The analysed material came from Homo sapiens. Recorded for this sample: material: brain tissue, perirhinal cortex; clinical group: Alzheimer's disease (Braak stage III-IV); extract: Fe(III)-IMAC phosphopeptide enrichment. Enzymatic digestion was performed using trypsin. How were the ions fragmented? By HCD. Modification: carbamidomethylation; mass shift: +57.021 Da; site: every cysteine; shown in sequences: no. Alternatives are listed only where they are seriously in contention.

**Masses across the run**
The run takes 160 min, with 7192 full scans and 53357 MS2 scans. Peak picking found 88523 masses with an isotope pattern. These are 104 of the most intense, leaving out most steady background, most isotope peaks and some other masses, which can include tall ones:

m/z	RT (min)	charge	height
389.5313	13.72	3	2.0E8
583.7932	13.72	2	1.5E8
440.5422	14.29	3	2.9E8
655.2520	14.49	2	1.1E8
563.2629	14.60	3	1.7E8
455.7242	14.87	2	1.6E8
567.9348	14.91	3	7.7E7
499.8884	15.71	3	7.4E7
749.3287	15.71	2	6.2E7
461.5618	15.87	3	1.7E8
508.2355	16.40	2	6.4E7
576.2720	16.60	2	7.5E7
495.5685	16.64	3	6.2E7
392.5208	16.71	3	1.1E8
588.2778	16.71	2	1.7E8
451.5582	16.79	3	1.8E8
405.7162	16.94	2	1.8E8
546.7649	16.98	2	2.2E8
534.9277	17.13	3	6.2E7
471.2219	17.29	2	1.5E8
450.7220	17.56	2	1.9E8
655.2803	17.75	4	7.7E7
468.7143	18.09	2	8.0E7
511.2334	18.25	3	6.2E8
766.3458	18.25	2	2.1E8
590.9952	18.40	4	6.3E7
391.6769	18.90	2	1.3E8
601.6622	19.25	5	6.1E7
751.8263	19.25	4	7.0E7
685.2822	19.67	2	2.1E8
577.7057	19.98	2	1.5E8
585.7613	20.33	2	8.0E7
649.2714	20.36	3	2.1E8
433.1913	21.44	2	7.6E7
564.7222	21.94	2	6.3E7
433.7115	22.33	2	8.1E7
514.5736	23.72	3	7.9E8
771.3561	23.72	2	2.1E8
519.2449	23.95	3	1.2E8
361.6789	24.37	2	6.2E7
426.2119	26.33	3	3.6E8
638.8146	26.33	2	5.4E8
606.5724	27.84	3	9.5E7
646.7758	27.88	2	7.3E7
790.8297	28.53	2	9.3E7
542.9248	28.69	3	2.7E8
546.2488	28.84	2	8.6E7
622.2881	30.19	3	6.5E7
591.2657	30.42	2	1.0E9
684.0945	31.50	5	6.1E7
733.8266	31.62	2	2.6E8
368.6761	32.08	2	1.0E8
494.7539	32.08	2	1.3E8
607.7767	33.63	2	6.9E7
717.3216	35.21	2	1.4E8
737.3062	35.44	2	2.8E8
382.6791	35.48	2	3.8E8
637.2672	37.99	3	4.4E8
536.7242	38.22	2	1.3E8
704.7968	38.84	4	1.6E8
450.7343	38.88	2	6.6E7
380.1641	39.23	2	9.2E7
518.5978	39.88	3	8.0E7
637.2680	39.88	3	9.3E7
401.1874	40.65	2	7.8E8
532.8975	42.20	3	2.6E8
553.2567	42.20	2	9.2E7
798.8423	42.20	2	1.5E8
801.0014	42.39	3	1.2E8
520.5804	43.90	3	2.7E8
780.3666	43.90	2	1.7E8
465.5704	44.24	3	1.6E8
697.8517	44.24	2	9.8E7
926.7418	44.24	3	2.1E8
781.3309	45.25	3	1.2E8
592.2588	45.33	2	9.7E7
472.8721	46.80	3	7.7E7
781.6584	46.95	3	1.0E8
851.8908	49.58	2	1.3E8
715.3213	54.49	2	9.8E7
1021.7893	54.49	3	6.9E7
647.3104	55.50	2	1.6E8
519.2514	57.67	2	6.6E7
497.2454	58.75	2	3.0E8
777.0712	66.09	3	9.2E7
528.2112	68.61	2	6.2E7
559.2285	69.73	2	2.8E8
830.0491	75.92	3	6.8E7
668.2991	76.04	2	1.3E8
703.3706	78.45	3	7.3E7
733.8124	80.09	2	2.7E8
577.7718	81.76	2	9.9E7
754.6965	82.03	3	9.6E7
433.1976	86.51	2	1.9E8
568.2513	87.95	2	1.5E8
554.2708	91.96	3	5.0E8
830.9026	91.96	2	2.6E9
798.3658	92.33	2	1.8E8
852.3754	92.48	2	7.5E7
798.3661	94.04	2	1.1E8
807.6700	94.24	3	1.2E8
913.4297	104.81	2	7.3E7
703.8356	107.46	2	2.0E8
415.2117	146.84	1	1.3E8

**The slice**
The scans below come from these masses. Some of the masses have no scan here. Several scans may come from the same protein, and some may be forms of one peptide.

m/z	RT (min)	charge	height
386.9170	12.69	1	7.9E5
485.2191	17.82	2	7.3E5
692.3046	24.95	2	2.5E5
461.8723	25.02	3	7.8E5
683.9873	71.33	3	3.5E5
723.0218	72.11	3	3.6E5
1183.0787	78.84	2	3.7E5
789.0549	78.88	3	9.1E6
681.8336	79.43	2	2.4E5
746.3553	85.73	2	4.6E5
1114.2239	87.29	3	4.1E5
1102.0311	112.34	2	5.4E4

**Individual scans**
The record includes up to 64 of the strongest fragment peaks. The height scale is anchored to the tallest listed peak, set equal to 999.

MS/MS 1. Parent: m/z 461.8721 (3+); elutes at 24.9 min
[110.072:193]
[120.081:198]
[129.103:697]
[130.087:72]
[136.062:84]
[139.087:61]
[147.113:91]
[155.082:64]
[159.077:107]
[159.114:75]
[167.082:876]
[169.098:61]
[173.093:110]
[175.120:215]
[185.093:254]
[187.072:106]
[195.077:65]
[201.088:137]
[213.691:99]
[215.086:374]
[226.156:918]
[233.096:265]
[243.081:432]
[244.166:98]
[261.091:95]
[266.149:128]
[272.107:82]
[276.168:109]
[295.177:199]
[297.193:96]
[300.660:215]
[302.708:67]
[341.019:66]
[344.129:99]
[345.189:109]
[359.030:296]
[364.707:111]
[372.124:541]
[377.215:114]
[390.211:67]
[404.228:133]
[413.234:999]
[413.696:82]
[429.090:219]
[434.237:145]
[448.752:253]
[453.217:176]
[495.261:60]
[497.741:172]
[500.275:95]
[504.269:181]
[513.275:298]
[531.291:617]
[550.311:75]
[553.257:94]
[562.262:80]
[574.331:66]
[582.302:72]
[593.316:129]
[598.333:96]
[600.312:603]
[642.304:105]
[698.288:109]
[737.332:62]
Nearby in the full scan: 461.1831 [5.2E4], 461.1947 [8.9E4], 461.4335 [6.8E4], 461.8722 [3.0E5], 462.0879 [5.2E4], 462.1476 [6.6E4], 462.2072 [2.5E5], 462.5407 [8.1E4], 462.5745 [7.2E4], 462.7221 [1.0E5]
Labelled peaks:
* 175.120 = y1 +R
* 276.168 = y2 +T
* 377.215 = y3 +T
* 434.237 = y4 +G
* 531.291 = y5 +P
* 266.149 = y5++
* 698.288 = y6 +S(+79.97)
* 413.696 = y7++ +K
* 497.741 = y9++ +AP
* 562.262 = y10++ +E
* 261.091 = b2 +EM
* 513.275 = y5-H2O
* 600.312 = y6-H3PO4
* 300.660 = y6-H3PO4++
* 364.707 = y7-H3PO4++
* 413.234 = y8-H3PO4++
* 453.217 = y8-H2O++
* 448.752 = y9-H3PO4++
* 553.257 = y10-H2O++
* 243.081 = b2-H2O
* 372.124 = b3-H2O
* 233.096 = a2
* 155.082 = int. PG
* 159.077 = int. GT
* 169.098 = int. AP
* 173.093 = int. EA-CO
* 201.088 = int. EA
* 226.156 = int. PK
* 297.193 = int. APK
Candidate sequences:
* EMEAPKS(+79.97)PGTTR: high, 99%
Source protein: Synaptojanin-1 (SYNJ1, O43426)

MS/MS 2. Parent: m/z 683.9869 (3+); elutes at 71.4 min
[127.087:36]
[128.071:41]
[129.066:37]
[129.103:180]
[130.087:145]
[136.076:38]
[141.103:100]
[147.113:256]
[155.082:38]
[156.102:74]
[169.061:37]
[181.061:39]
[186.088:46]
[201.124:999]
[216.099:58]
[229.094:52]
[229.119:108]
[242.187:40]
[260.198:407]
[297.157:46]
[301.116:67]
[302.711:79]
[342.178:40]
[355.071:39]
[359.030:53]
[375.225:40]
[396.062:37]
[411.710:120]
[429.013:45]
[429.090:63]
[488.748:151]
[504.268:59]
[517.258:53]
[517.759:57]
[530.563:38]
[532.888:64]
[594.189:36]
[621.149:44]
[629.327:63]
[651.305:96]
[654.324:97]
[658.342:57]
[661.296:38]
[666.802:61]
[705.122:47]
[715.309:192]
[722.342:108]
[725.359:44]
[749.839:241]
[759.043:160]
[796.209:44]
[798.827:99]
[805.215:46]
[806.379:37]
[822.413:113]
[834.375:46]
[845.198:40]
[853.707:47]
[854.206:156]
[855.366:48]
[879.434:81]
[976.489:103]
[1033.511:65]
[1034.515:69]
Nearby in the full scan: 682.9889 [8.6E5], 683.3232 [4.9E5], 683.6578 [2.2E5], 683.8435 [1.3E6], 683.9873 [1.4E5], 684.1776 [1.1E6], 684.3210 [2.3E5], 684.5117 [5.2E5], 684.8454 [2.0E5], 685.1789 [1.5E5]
Labelled peaks:
* 654.324 = y6
* 725.359 = y7 +A
* 822.413 = y8 +P
* 411.710 = y8++
* 879.434 = y9 +G
* 976.489 = y10 +P
* 488.748 = y10++
* 1033.511 = y11 +G
* 517.258 = y11++
* 216.099 = b2 +SQ
* 136.076 = Imm-Y
* 517.759 = y11++ iso1
* 1034.515 = y11 iso1
Candidate sequences:
* SQPS(+79.97)PQAGLAGPGPAGYSTAR: fairly high, 85%
Source protein: Synaptojanin-1 (SYNJ1, O43426)

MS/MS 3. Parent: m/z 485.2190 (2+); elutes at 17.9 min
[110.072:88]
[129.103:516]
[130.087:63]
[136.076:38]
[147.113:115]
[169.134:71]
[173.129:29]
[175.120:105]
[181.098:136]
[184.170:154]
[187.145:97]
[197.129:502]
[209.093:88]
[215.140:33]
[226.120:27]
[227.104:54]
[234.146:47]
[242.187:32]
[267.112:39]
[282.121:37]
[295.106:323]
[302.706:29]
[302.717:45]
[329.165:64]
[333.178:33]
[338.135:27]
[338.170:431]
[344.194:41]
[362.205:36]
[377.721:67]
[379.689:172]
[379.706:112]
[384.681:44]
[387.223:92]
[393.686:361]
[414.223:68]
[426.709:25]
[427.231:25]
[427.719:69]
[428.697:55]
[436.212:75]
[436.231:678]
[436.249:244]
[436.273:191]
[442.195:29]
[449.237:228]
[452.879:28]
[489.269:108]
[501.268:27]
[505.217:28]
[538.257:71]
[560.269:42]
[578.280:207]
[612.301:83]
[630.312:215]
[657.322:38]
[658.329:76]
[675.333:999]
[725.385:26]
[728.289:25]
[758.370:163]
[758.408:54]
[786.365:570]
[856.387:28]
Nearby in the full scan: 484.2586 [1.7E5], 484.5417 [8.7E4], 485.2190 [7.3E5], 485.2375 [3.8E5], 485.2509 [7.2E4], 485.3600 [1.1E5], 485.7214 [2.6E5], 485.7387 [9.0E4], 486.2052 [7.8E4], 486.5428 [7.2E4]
Labelled peaks:
* 147.113 = y1 +K
* 234.146 = y2 +S
* 362.205 = y3 +Q
* 449.237 = y4 +S
* 578.280 = y5 +E
* 675.333 = y6 +P
* 338.170 = y6++
* 295.106 = b2 +LT(+79.97)
* 129.103 = y1-H2O
* 130.087 = y1-NH3
* 344.194 = y3-H2O
* 560.269 = y5-H2O
* 657.322 = y6-H2O
* 329.165 = y6-H2O++
* 758.370 = y7-H3PO4
* 379.689 = y7-H3PO4++
* 197.129 = b2-H3PO4
* 267.112 = a2
* 436.231 = precursor-H3PO4++
* 209.093 = int. PE-H2O
* 227.104 = int. PE
* 442.195 = int. PESQ
Candidate sequences:
* LT(+79.97)PESQSK: high, 99%
Source protein: Synaptojanin-1 (SYNJ1, O43426)

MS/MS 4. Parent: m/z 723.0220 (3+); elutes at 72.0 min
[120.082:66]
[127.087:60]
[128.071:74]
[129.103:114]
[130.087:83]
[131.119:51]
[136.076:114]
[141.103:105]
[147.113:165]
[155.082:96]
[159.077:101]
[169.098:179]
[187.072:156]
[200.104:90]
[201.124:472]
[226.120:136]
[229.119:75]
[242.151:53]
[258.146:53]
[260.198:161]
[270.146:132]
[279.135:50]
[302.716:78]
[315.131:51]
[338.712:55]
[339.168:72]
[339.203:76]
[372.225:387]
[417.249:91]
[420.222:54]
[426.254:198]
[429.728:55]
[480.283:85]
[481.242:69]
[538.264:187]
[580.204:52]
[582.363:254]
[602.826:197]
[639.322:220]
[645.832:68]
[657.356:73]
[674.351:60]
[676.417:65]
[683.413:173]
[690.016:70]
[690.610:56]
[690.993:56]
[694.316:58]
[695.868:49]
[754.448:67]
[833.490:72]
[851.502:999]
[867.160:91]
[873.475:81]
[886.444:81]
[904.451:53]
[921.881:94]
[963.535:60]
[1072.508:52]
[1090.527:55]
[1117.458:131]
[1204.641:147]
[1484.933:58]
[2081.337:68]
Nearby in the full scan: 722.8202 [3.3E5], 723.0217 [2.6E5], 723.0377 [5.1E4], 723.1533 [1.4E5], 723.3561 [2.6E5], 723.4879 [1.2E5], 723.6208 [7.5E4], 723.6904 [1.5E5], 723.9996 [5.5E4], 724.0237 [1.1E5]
Labelled peaks:
* 147.113 = y1 +K
* 372.225 = y3 +PQ
* 582.363 = y5 +PL
* 683.413 = y6 +T
* 754.448 = y7 +A
* 851.502 = y8 +P
* 426.254 = y8++
* 155.082 = b2 +GP
* 339.168 = b4 +PS
* 538.264 = b6 +AQ
* 1117.458 = b11
* 129.103 = y1-H2O
* 130.087 = y1-NH3
* 258.146 = y2-NH3
* 833.490 = y8-H2O
* 417.249 = y8-H2O++
* 694.316 = b8-H3PO4
* 904.451 = b10-H3PO4
* 1090.527 = b12-H3PO4
* 127.087 = a2
* 141.103 = int. PA-CO
* 159.077 = int. SA
* 169.098 = int. PA
* 187.072 = int. DA
* 200.104 = int. AQ
* 201.124 = int. ID-CO
* 226.120 = int. QP
* 229.119 = int. ID
* 270.146 = int. PAT
* 315.131 = int. DAQ
* 339.203 = int. LPQ
* 480.283 = int. PATPL
* 481.242 = int. PPSAQ
Candidate sequences:
* GPPSAQSS(+79.97)PIDAQPATPLPQK: medium, 80%
* GPPSAQS(+79.97)SPIDAQPATPLPQK: very low, 20%
Source protein: Synaptojanin-1 (SYNJ1, O43426)

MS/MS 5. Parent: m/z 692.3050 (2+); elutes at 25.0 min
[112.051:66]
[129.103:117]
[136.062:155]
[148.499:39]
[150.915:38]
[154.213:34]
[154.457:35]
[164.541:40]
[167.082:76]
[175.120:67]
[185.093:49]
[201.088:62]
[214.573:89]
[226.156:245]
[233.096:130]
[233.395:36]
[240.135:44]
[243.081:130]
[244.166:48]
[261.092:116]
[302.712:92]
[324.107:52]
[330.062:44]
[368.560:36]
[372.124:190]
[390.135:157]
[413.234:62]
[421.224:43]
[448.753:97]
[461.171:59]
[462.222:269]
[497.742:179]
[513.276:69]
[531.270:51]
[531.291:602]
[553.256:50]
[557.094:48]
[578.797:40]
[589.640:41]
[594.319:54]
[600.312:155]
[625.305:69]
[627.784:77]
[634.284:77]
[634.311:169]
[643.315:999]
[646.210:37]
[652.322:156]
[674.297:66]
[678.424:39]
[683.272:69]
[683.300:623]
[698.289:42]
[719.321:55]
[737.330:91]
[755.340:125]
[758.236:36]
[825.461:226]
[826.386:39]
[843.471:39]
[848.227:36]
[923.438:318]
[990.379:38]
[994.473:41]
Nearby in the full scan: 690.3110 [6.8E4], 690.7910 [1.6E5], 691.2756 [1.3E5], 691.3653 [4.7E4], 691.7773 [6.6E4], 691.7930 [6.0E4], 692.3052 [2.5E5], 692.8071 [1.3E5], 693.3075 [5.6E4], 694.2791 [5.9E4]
The same neutral mass as scan 1, in a different charge state and at about the same time. Recurring here: that scan's b2, y1, y5, y6 and y9++.
Labelled peaks:
* 175.120 = y1 +R
* 531.291 = y5
* 698.289 = y6 +S(+79.97)
* 826.386 = y7 +K
* 923.438 = y8 +P
* 462.222 = y8++
* 994.473 = y9 +A
* 497.742 = y9++
* 627.784 = y11++ +ME
* 261.092 = b2 +EM
* 390.135 = b3 +E
* 461.171 = b4 +A
* 513.276 = y5-H2O
* 600.312 = y6-H3PO4
* 825.461 = y8-H3PO4
* 413.234 = y8-H3PO4++
* 448.753 = y9-H3PO4++
* 553.256 = y10-H2O++
* 578.797 = y11-H3PO4++
* 243.081 = b2-H2O
* 372.124 = b3-H2O
* 755.340 = b7-H3PO4
* 233.096 = a2
* 643.315 = precursor-H3PO4++
* 683.300 = precursor-H2O++
* 201.088 = int. EA
* 226.156 = int. PK
Candidate sequences:
* EMEAPKS(+79.97)PGTTR: high, 99%
Source protein: Synaptojanin-1 (SYNJ1, O43426)

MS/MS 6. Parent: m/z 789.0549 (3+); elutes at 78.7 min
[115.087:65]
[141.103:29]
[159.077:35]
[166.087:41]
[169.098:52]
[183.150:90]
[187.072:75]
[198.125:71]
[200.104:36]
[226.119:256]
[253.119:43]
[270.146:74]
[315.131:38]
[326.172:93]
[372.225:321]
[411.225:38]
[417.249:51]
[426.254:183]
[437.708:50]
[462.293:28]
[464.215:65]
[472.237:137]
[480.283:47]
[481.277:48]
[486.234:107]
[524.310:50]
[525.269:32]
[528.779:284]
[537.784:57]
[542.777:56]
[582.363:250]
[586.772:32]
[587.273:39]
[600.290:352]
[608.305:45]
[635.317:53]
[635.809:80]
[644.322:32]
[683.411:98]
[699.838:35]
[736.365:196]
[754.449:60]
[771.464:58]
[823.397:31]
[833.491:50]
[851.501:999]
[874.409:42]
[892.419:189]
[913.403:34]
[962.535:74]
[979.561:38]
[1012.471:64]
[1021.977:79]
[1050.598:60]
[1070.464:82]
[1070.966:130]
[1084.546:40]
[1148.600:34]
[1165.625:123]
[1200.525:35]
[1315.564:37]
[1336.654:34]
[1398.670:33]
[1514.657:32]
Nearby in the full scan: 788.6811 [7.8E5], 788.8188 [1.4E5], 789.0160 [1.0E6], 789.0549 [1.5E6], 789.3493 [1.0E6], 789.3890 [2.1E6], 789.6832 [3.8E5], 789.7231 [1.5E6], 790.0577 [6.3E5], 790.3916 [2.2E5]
Labelled peaks:
* 372.225 = y3 +PQK
* 582.363 = y5 +PL
* 683.411 = y6 +T
* 754.449 = y7 +A
* 851.501 = y8 +P
* 426.254 = y8++
* 979.561 = y9 +Q
* 1050.598 = y10 +A
* 1165.625 = y11 +D
* 608.305 = b7
* 736.365 = b8 +Q
* 823.397 = b9 +S
* 1200.525 = b12 +S(+79.97)PI
* 1315.564 = b13 +D
* 1514.657 = b15 +AQ
* 833.491 = y8-H2O
* 417.249 = y8-H2O++
* 962.535 = y9-NH3
* 481.277 = y9-H2O++
* 1148.600 = y11-NH3
* 892.419 = b10-H3PO4
* 141.103 = int. PA-CO
* 159.077 = int. SA
* 169.098 = int. PA
* 187.072 = int. DA
* 198.125 = int. QP-CO
* 200.104 = int. AQ
* 226.119 = int. QP
* 270.146 = int. PAT
* 315.131 = int. DAQ
* 326.172 = int. PID
* 480.283 = int. PATPL
* 525.269 = int. PIDAQ
Candidate sequences:
* TPGPPSAQSS(+79.97)PIDAQPATPLPQK: fairly high, 95%
Source protein: Synaptojanin-1 (SYNJ1, O43426)

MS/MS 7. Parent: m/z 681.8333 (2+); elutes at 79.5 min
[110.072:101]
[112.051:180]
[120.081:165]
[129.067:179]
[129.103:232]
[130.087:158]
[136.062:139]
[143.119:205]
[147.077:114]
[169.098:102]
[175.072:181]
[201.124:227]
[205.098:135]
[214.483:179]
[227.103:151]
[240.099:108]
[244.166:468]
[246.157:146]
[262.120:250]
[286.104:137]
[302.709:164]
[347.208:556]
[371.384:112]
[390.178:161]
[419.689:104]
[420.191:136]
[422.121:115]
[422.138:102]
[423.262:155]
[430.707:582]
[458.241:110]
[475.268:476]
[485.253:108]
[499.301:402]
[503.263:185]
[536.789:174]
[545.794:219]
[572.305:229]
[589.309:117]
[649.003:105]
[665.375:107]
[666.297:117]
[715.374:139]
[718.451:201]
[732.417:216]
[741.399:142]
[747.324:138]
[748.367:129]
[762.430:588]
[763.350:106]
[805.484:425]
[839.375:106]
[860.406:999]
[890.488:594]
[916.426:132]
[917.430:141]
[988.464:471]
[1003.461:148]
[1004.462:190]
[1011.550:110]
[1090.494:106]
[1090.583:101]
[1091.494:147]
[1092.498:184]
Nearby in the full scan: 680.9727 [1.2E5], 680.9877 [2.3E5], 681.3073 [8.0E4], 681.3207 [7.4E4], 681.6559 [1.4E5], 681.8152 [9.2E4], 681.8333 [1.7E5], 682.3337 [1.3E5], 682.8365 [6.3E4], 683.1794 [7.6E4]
Labelled peaks:
* 246.157 = y2 +AR
* 499.301 = y5 +PGV
* 666.297 = y6 +S(+79.97)
* 763.350 = y7 +P
* 860.406 = y8 +P
* 430.707 = y8++
* 988.464 = y10 +GA
* 205.098 = b2 +FG
* 262.120 = b3 +G
* 503.263 = b6 +IGA
* 665.375 = y7-H3PO4
* 762.430 = y8-H3PO4
* 890.488 = y10-H3PO4
* 485.253 = b6-H2O
* 475.268 = a6
* 120.081 = Imm-F
Candidate sequences:
* FGGIGAPPS(+79.97)PGVAR: high, 99%
Source protein: Synaptojanin-1 (SYNJ1, O43426)

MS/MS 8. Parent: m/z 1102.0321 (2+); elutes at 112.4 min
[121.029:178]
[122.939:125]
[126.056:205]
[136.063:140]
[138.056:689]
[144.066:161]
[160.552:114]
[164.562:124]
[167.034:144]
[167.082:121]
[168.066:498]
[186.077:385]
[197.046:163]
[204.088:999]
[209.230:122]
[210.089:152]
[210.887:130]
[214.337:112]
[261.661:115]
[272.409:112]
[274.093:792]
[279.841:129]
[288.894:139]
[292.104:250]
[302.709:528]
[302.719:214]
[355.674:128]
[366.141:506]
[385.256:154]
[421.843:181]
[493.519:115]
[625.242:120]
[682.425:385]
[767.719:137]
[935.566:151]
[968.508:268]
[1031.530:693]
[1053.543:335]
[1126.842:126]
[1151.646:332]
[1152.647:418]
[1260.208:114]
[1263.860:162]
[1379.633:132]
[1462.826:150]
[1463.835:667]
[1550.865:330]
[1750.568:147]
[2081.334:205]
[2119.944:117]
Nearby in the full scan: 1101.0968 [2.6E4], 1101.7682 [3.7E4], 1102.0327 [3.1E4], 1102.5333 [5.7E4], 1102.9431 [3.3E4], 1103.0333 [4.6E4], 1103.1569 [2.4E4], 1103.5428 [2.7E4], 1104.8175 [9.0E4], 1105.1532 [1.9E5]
Labelled peaks:
* 385.256 = y3 +PIR
* 682.425 = y6 +PSL
* 935.566 = y9 +GPV
* 1151.646 = y11 +SE
* 1462.826 = y14 +PTI
* 1152.647 = y11 iso1
Candidate sequences:
* TSPCQS(+79.97)PTISEGPVPSLPIR: low, 50%
* TS(+79.97)PCQSPTISEGPVPSLPIR: very low, 20%
* T(+79.97)SPCQSPTISEGPVPSLPIR: very low, 10%
Source protein: Synaptojanin-1 (SYNJ1, O43426), if the peptide is right

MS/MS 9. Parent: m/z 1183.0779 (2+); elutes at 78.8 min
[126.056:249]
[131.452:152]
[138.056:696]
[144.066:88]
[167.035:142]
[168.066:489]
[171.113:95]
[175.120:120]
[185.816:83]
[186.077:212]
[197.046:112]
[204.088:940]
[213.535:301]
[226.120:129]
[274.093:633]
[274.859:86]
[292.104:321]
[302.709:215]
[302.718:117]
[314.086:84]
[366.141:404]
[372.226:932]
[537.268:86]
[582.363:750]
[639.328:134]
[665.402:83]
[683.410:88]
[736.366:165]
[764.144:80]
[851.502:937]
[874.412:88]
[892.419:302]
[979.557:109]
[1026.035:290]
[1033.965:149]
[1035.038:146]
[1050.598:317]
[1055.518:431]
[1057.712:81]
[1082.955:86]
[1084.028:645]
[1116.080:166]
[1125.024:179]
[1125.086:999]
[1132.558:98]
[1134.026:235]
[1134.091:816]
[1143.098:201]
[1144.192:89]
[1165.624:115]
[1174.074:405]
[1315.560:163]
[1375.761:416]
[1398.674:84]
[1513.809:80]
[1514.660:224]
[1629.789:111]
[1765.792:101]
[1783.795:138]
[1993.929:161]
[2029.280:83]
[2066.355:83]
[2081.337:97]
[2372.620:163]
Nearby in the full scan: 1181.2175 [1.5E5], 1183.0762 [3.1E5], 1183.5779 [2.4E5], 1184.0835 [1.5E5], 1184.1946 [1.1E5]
Same neutral mass as scan 6, at another charge and at about the same time. The peaks in common include that scan's b15, y3, y5, y6, y8, y9, y10 and y11.
Labelled peaks:
* 372.226 = y3 +PQK
* 582.363 = y5 +PL
* 683.410 = y6 +T
* 851.502 = y8 +PA
* 979.557 = y9 +Q
* 1050.598 = y10 +A
* 1165.624 = y11 +D
* 1375.761 = y13 +PI
* 1629.789 = y15 +SS(+79.97)
* 1055.518 = y20++
* 1084.028 = y21++ +G
* 1132.558 = y22++ +P
* 537.268 = b6
* 736.366 = b8 +AQ
* 1315.560 = b13
* 1514.660 = b15 +AQ
* 1783.795 = b18 +PAT
* 1993.929 = b20 +PL
* 665.402 = y6-H2O
* 1035.038 = y21-H3PO4++
* 892.419 = b10-H3PO4
* 1765.792 = b18-H2O
* 171.113 = a2
* 1134.091 = precursor-H3PO4++
* 1174.074 = precursor-H2O++
* 226.120 = int. QP
Candidate sequences:
* TPGPPSAQSS(+79.97)PIDAQPATPLPQK: medium, 70%
* TPGPPSAQS(+79.97)SPIDAQPATPLPQK: very low, 30%
Source protein: Synaptojanin-1 (SYNJ1, O43426)

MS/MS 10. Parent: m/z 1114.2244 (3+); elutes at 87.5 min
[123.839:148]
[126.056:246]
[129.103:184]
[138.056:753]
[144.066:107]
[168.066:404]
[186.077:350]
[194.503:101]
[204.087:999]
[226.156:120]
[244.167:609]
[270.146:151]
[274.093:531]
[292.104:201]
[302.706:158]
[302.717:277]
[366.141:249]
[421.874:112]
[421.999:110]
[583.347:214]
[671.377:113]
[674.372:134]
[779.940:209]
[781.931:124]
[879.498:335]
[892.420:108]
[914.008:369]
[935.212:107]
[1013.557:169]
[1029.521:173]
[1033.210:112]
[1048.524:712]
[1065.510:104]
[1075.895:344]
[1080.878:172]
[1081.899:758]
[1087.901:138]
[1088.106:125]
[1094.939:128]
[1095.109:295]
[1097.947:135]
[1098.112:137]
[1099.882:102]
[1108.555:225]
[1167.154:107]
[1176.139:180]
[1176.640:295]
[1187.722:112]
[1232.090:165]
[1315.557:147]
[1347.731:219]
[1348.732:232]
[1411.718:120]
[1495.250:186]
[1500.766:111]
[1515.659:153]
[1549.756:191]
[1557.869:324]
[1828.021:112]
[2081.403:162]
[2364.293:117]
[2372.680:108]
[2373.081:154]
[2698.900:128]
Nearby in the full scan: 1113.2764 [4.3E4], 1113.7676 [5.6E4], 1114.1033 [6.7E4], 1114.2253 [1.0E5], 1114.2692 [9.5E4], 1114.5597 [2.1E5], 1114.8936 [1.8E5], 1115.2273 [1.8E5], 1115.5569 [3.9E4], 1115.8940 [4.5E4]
Labelled peaks:
* 244.167 = y2 +PK
* 583.347 = y5 +PLE
* 879.498 = y8 +PAQ
* 1347.731 = y12
* 674.372 = y12++
* 1557.869 = y14 +PL
* 914.008 = y17++ +PAT
* 1013.557 = y19++ +AQ
* 1176.139 = y22++ +PID
* 1315.557 = b13
* 129.103 = y1-H2O
* 226.156 = y2-H2O
* 892.420 = b10-H3PO4
* 1108.555 = precursor-NH3+++
* 270.146 = int. PAT
* 1176.640 = y22++ iso1
* 1348.732 = y12 iso1
Candidate sequences:
* T(+79.97)PGPPSAQSSPIDAQPATPLPQKDPAQPLEPK: low, 50%
* TPGPPSAQSS(+79.97)PIDAQPATPLPQKDPAQPLEPK: very low, 25%
* TPGPPSAQS(+79.97)SPIDAQPATPLPQKDPAQPLEPK: very low, 10%
* TPGPPS(+79.97)AQSSPIDAQPATPLPQKDPAQPLEPK: very low, 5%
Source protein: Synaptojanin-1 (SYNJ1, O43426)

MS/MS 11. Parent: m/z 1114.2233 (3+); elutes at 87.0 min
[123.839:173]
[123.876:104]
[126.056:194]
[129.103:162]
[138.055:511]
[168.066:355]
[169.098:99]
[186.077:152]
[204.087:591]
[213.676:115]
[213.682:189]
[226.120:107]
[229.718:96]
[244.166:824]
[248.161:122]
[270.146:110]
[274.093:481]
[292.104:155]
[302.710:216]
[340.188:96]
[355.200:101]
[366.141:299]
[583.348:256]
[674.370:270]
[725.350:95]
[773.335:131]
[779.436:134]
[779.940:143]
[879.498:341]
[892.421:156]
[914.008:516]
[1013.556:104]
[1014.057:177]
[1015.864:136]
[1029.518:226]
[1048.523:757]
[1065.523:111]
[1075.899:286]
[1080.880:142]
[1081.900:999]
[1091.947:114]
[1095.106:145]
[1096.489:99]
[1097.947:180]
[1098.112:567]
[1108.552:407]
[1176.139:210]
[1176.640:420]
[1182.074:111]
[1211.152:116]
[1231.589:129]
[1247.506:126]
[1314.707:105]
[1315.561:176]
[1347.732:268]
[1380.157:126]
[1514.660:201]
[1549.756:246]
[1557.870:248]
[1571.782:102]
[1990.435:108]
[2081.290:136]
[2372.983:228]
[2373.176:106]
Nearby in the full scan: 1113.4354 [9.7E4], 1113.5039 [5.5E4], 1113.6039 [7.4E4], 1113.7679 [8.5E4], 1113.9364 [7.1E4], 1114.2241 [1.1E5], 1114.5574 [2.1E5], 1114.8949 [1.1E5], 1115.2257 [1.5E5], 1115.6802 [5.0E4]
Labelled peaks:
* 244.166 = y2 +PK
* 583.348 = y5 +PLE
* 879.498 = y8 +PAQ
* 1347.732 = y12
* 674.370 = y12++
* 1557.870 = y14 +PL
* 779.436 = y14++
* 914.008 = y17++ +PAT
* 1013.556 = y19++ +AQ
* 1176.139 = y22++ +PID
* 1571.782 = y30++
* 1315.561 = b13
* 1514.660 = b15 +AQ
* 1231.589 = b24++
* 129.103 = y1-H2O
* 355.200 = y3-H2O
* 892.421 = b10-H3PO4
* 1108.552 = precursor-NH3+++
* 270.146 = int. PAT
* 340.188 = int. PLE
* 779.940 = y14++ iso1
* 1014.057 = y19++ iso1
* 1176.640 = y22++ iso1
Candidate sequences:
* TPGPPSAQSS(+79.97)PIDAQPATPLPQKDPAQPLEPK: low, 40%
* T(+79.97)PGPPSAQSSPIDAQPATPLPQKDPAQPLEPK: very low, 20%
* TPGPPSAQS(+79.97)SPIDAQPATPLPQKDPAQPLEPK: very low, 15%
* TPGPPS(+79.97)AQSSPIDAQPATPLPQKDPAQPLEPK: very low, 10%
Source protein: Synaptojanin-1 (SYNJ1, O43426)

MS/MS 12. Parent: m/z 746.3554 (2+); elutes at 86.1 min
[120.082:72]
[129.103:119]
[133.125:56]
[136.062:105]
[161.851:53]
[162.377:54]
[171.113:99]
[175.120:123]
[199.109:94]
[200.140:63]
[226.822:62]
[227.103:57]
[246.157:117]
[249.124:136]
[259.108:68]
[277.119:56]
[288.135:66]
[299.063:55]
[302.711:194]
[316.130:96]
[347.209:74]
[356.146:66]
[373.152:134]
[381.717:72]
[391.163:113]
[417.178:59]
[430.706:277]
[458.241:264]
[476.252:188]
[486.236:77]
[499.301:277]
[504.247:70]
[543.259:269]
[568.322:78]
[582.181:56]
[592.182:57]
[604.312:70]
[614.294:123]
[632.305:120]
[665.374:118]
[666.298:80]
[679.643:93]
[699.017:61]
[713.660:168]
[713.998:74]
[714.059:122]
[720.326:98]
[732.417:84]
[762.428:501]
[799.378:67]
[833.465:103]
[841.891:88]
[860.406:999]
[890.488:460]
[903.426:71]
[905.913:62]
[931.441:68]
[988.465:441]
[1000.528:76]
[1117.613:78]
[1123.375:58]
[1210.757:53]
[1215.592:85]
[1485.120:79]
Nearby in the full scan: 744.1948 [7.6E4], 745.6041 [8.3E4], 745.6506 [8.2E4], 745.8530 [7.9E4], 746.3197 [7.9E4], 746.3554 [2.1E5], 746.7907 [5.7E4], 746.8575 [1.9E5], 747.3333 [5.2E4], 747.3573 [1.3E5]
Relative to scan 7, the neutral mass is about 129.04 Da heavier. Shared peaks include scan 7's y2, y5, y6, y8, y8++ and y10. Moved by the same mass: scan 7's b3 to 391.163 (b4 here), b6 to 632.305 (b7 here).
Labelled peaks:
* 175.120 = y1 +R
* 246.157 = y2 +A
* 499.301 = y5 +PGV
* 666.298 = y6 +S(+79.97)
* 860.406 = y8 +PP
* 430.706 = y8++
* 931.441 = y9 +A
* 988.465 = y10 +G
* 1215.592 = y13 +GGI
* 277.119 = b2 +EF
* 391.163 = b4 +GG
* 504.247 = b5 +I
* 632.305 = b7 +GA
* 568.322 = y6-H3PO4
* 665.374 = y7-H3PO4
* 762.428 = y8-H3PO4
* 381.717 = y8-H3PO4++
* 833.465 = y9-H3PO4
* 890.488 = y10-H3PO4
* 1117.613 = y13-H3PO4
* 259.108 = b2-H2O
* 316.130 = b3-H2O
* 373.152 = b4-H2O
* 486.236 = b5-H2O
* 543.259 = b6-H2O
* 614.294 = b7-H2O
* 249.124 = a2
* 476.252 = a5
* 604.312 = a7
* 171.113 = int. GI
* 120.082 = Imm-F
Candidate sequences:
* EFGGIGAPPS(+79.97)PGVAR: high, 99%
Source protein: Synaptojanin-1 (SYNJ1, O43426)

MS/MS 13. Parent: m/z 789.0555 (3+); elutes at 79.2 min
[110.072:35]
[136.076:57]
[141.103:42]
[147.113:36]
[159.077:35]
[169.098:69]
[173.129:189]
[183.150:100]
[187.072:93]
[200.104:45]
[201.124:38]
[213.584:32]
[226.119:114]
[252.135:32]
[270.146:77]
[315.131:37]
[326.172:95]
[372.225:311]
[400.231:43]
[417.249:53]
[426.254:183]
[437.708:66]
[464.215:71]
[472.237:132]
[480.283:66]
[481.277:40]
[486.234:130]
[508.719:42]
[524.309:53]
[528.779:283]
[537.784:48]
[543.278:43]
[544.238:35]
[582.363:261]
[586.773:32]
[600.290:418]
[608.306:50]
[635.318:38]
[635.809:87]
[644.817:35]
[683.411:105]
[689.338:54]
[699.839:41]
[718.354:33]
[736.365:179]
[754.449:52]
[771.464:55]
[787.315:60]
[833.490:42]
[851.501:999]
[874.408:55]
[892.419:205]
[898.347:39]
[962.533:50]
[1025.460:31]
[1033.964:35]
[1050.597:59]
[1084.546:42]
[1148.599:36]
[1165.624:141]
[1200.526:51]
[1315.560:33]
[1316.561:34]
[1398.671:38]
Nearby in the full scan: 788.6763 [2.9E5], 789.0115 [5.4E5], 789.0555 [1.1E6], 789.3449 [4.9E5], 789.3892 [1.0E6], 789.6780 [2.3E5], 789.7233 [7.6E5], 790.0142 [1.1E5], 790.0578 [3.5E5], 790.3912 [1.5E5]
The same precursor as scan 6. Recurring here: scan 6's y3, y5, y6, y7, y8, y8++, y10 and y11.
Labelled peaks:
* 147.113 = y1 +K
* 372.225 = y3 +PQ
* 582.363 = y5 +PL
* 683.411 = y6 +T
* 754.449 = y7 +A
* 851.501 = y8 +P
* 426.254 = y8++
* 1050.597 = y10 +AQ
* 1165.624 = y11 +D
* 608.306 = b7
* 736.365 = b8 +Q
* 1200.526 = b12
* 1315.560 = b13 +D
* 833.490 = y8-H2O
* 417.249 = y8-H2O++
* 962.533 = y9-NH3
* 481.277 = y9-H2O++
* 1148.599 = y11-NH3
* 718.354 = b8-H2O
* 892.419 = b10-H3PO4
* 141.103 = int. PA-CO
* 159.077 = int. SA
* 169.098 = int. PA
* 187.072 = int. DA
* 200.104 = int. AQ
* 226.119 = int. QP
* 252.135 = int. PGP
* 270.146 = int. PAT
* 315.131 = int. DAQ
* 326.172 = int. PID
* 480.283 = int. PATPL
* 1316.561 = b13 iso1
Candidate sequences:
* TPGPPSAQSS(+79.97)PIDAQPATPLPQK: medium, 80%
* TPGPPSAQS(+79.97)SPIDAQPATPLPQK: very low, 15%
Source protein: Synaptojanin-1 (SYNJ1, O43426)

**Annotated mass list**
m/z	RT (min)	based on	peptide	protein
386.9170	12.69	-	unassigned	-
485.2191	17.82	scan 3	LT(+79.97)PESQSK	SYNJ1
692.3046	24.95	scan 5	EMEAPKS(+79.97)PGTTR	SYNJ1
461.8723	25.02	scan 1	EMEAPKS(+79.97)PGTTR	SYNJ1
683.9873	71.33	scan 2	SQPS(+79.97)PQAGLAGPGPAGYSTAR	SYNJ1
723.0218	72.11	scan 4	GPPSAQSS(+79.97)PIDAQPATPLPQK (site uncertain)	SYNJ1
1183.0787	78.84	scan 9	TPGPPSAQSS(+79.97)PIDAQPATPLPQK (site uncertain)	SYNJ1
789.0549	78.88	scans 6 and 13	TPGPPSAQSS(+79.97)PIDAQPATPLPQK	SYNJ1
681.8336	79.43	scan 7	FGGIGAPPS(+79.97)PGVAR	SYNJ1
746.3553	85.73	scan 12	EFGGIGAPPS(+79.97)PGVAR	SYNJ1
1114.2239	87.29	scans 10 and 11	T(+79.97)PGPPSAQSSPIDAQPATPLPQKDPAQPLEPK (site uncertain)	SYNJ1
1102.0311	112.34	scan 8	TSPCQS(+79.97)PTISEGPVPSLPIR (only a guess)	SYNJ1, if the peptide is right

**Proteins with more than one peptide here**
- Scans 1, 2, 3, 4, 5, 6, 7, 9, 10, 11, 12 and 13: 8 peptides of Synaptojanin-1 (SYNJ1, O43426). These scans cover residues 1075-1106, 1141-1155, 1157-1168, 1175-1195 and 1219-1226 of its 1573 residues. Scan 8 may belong here too.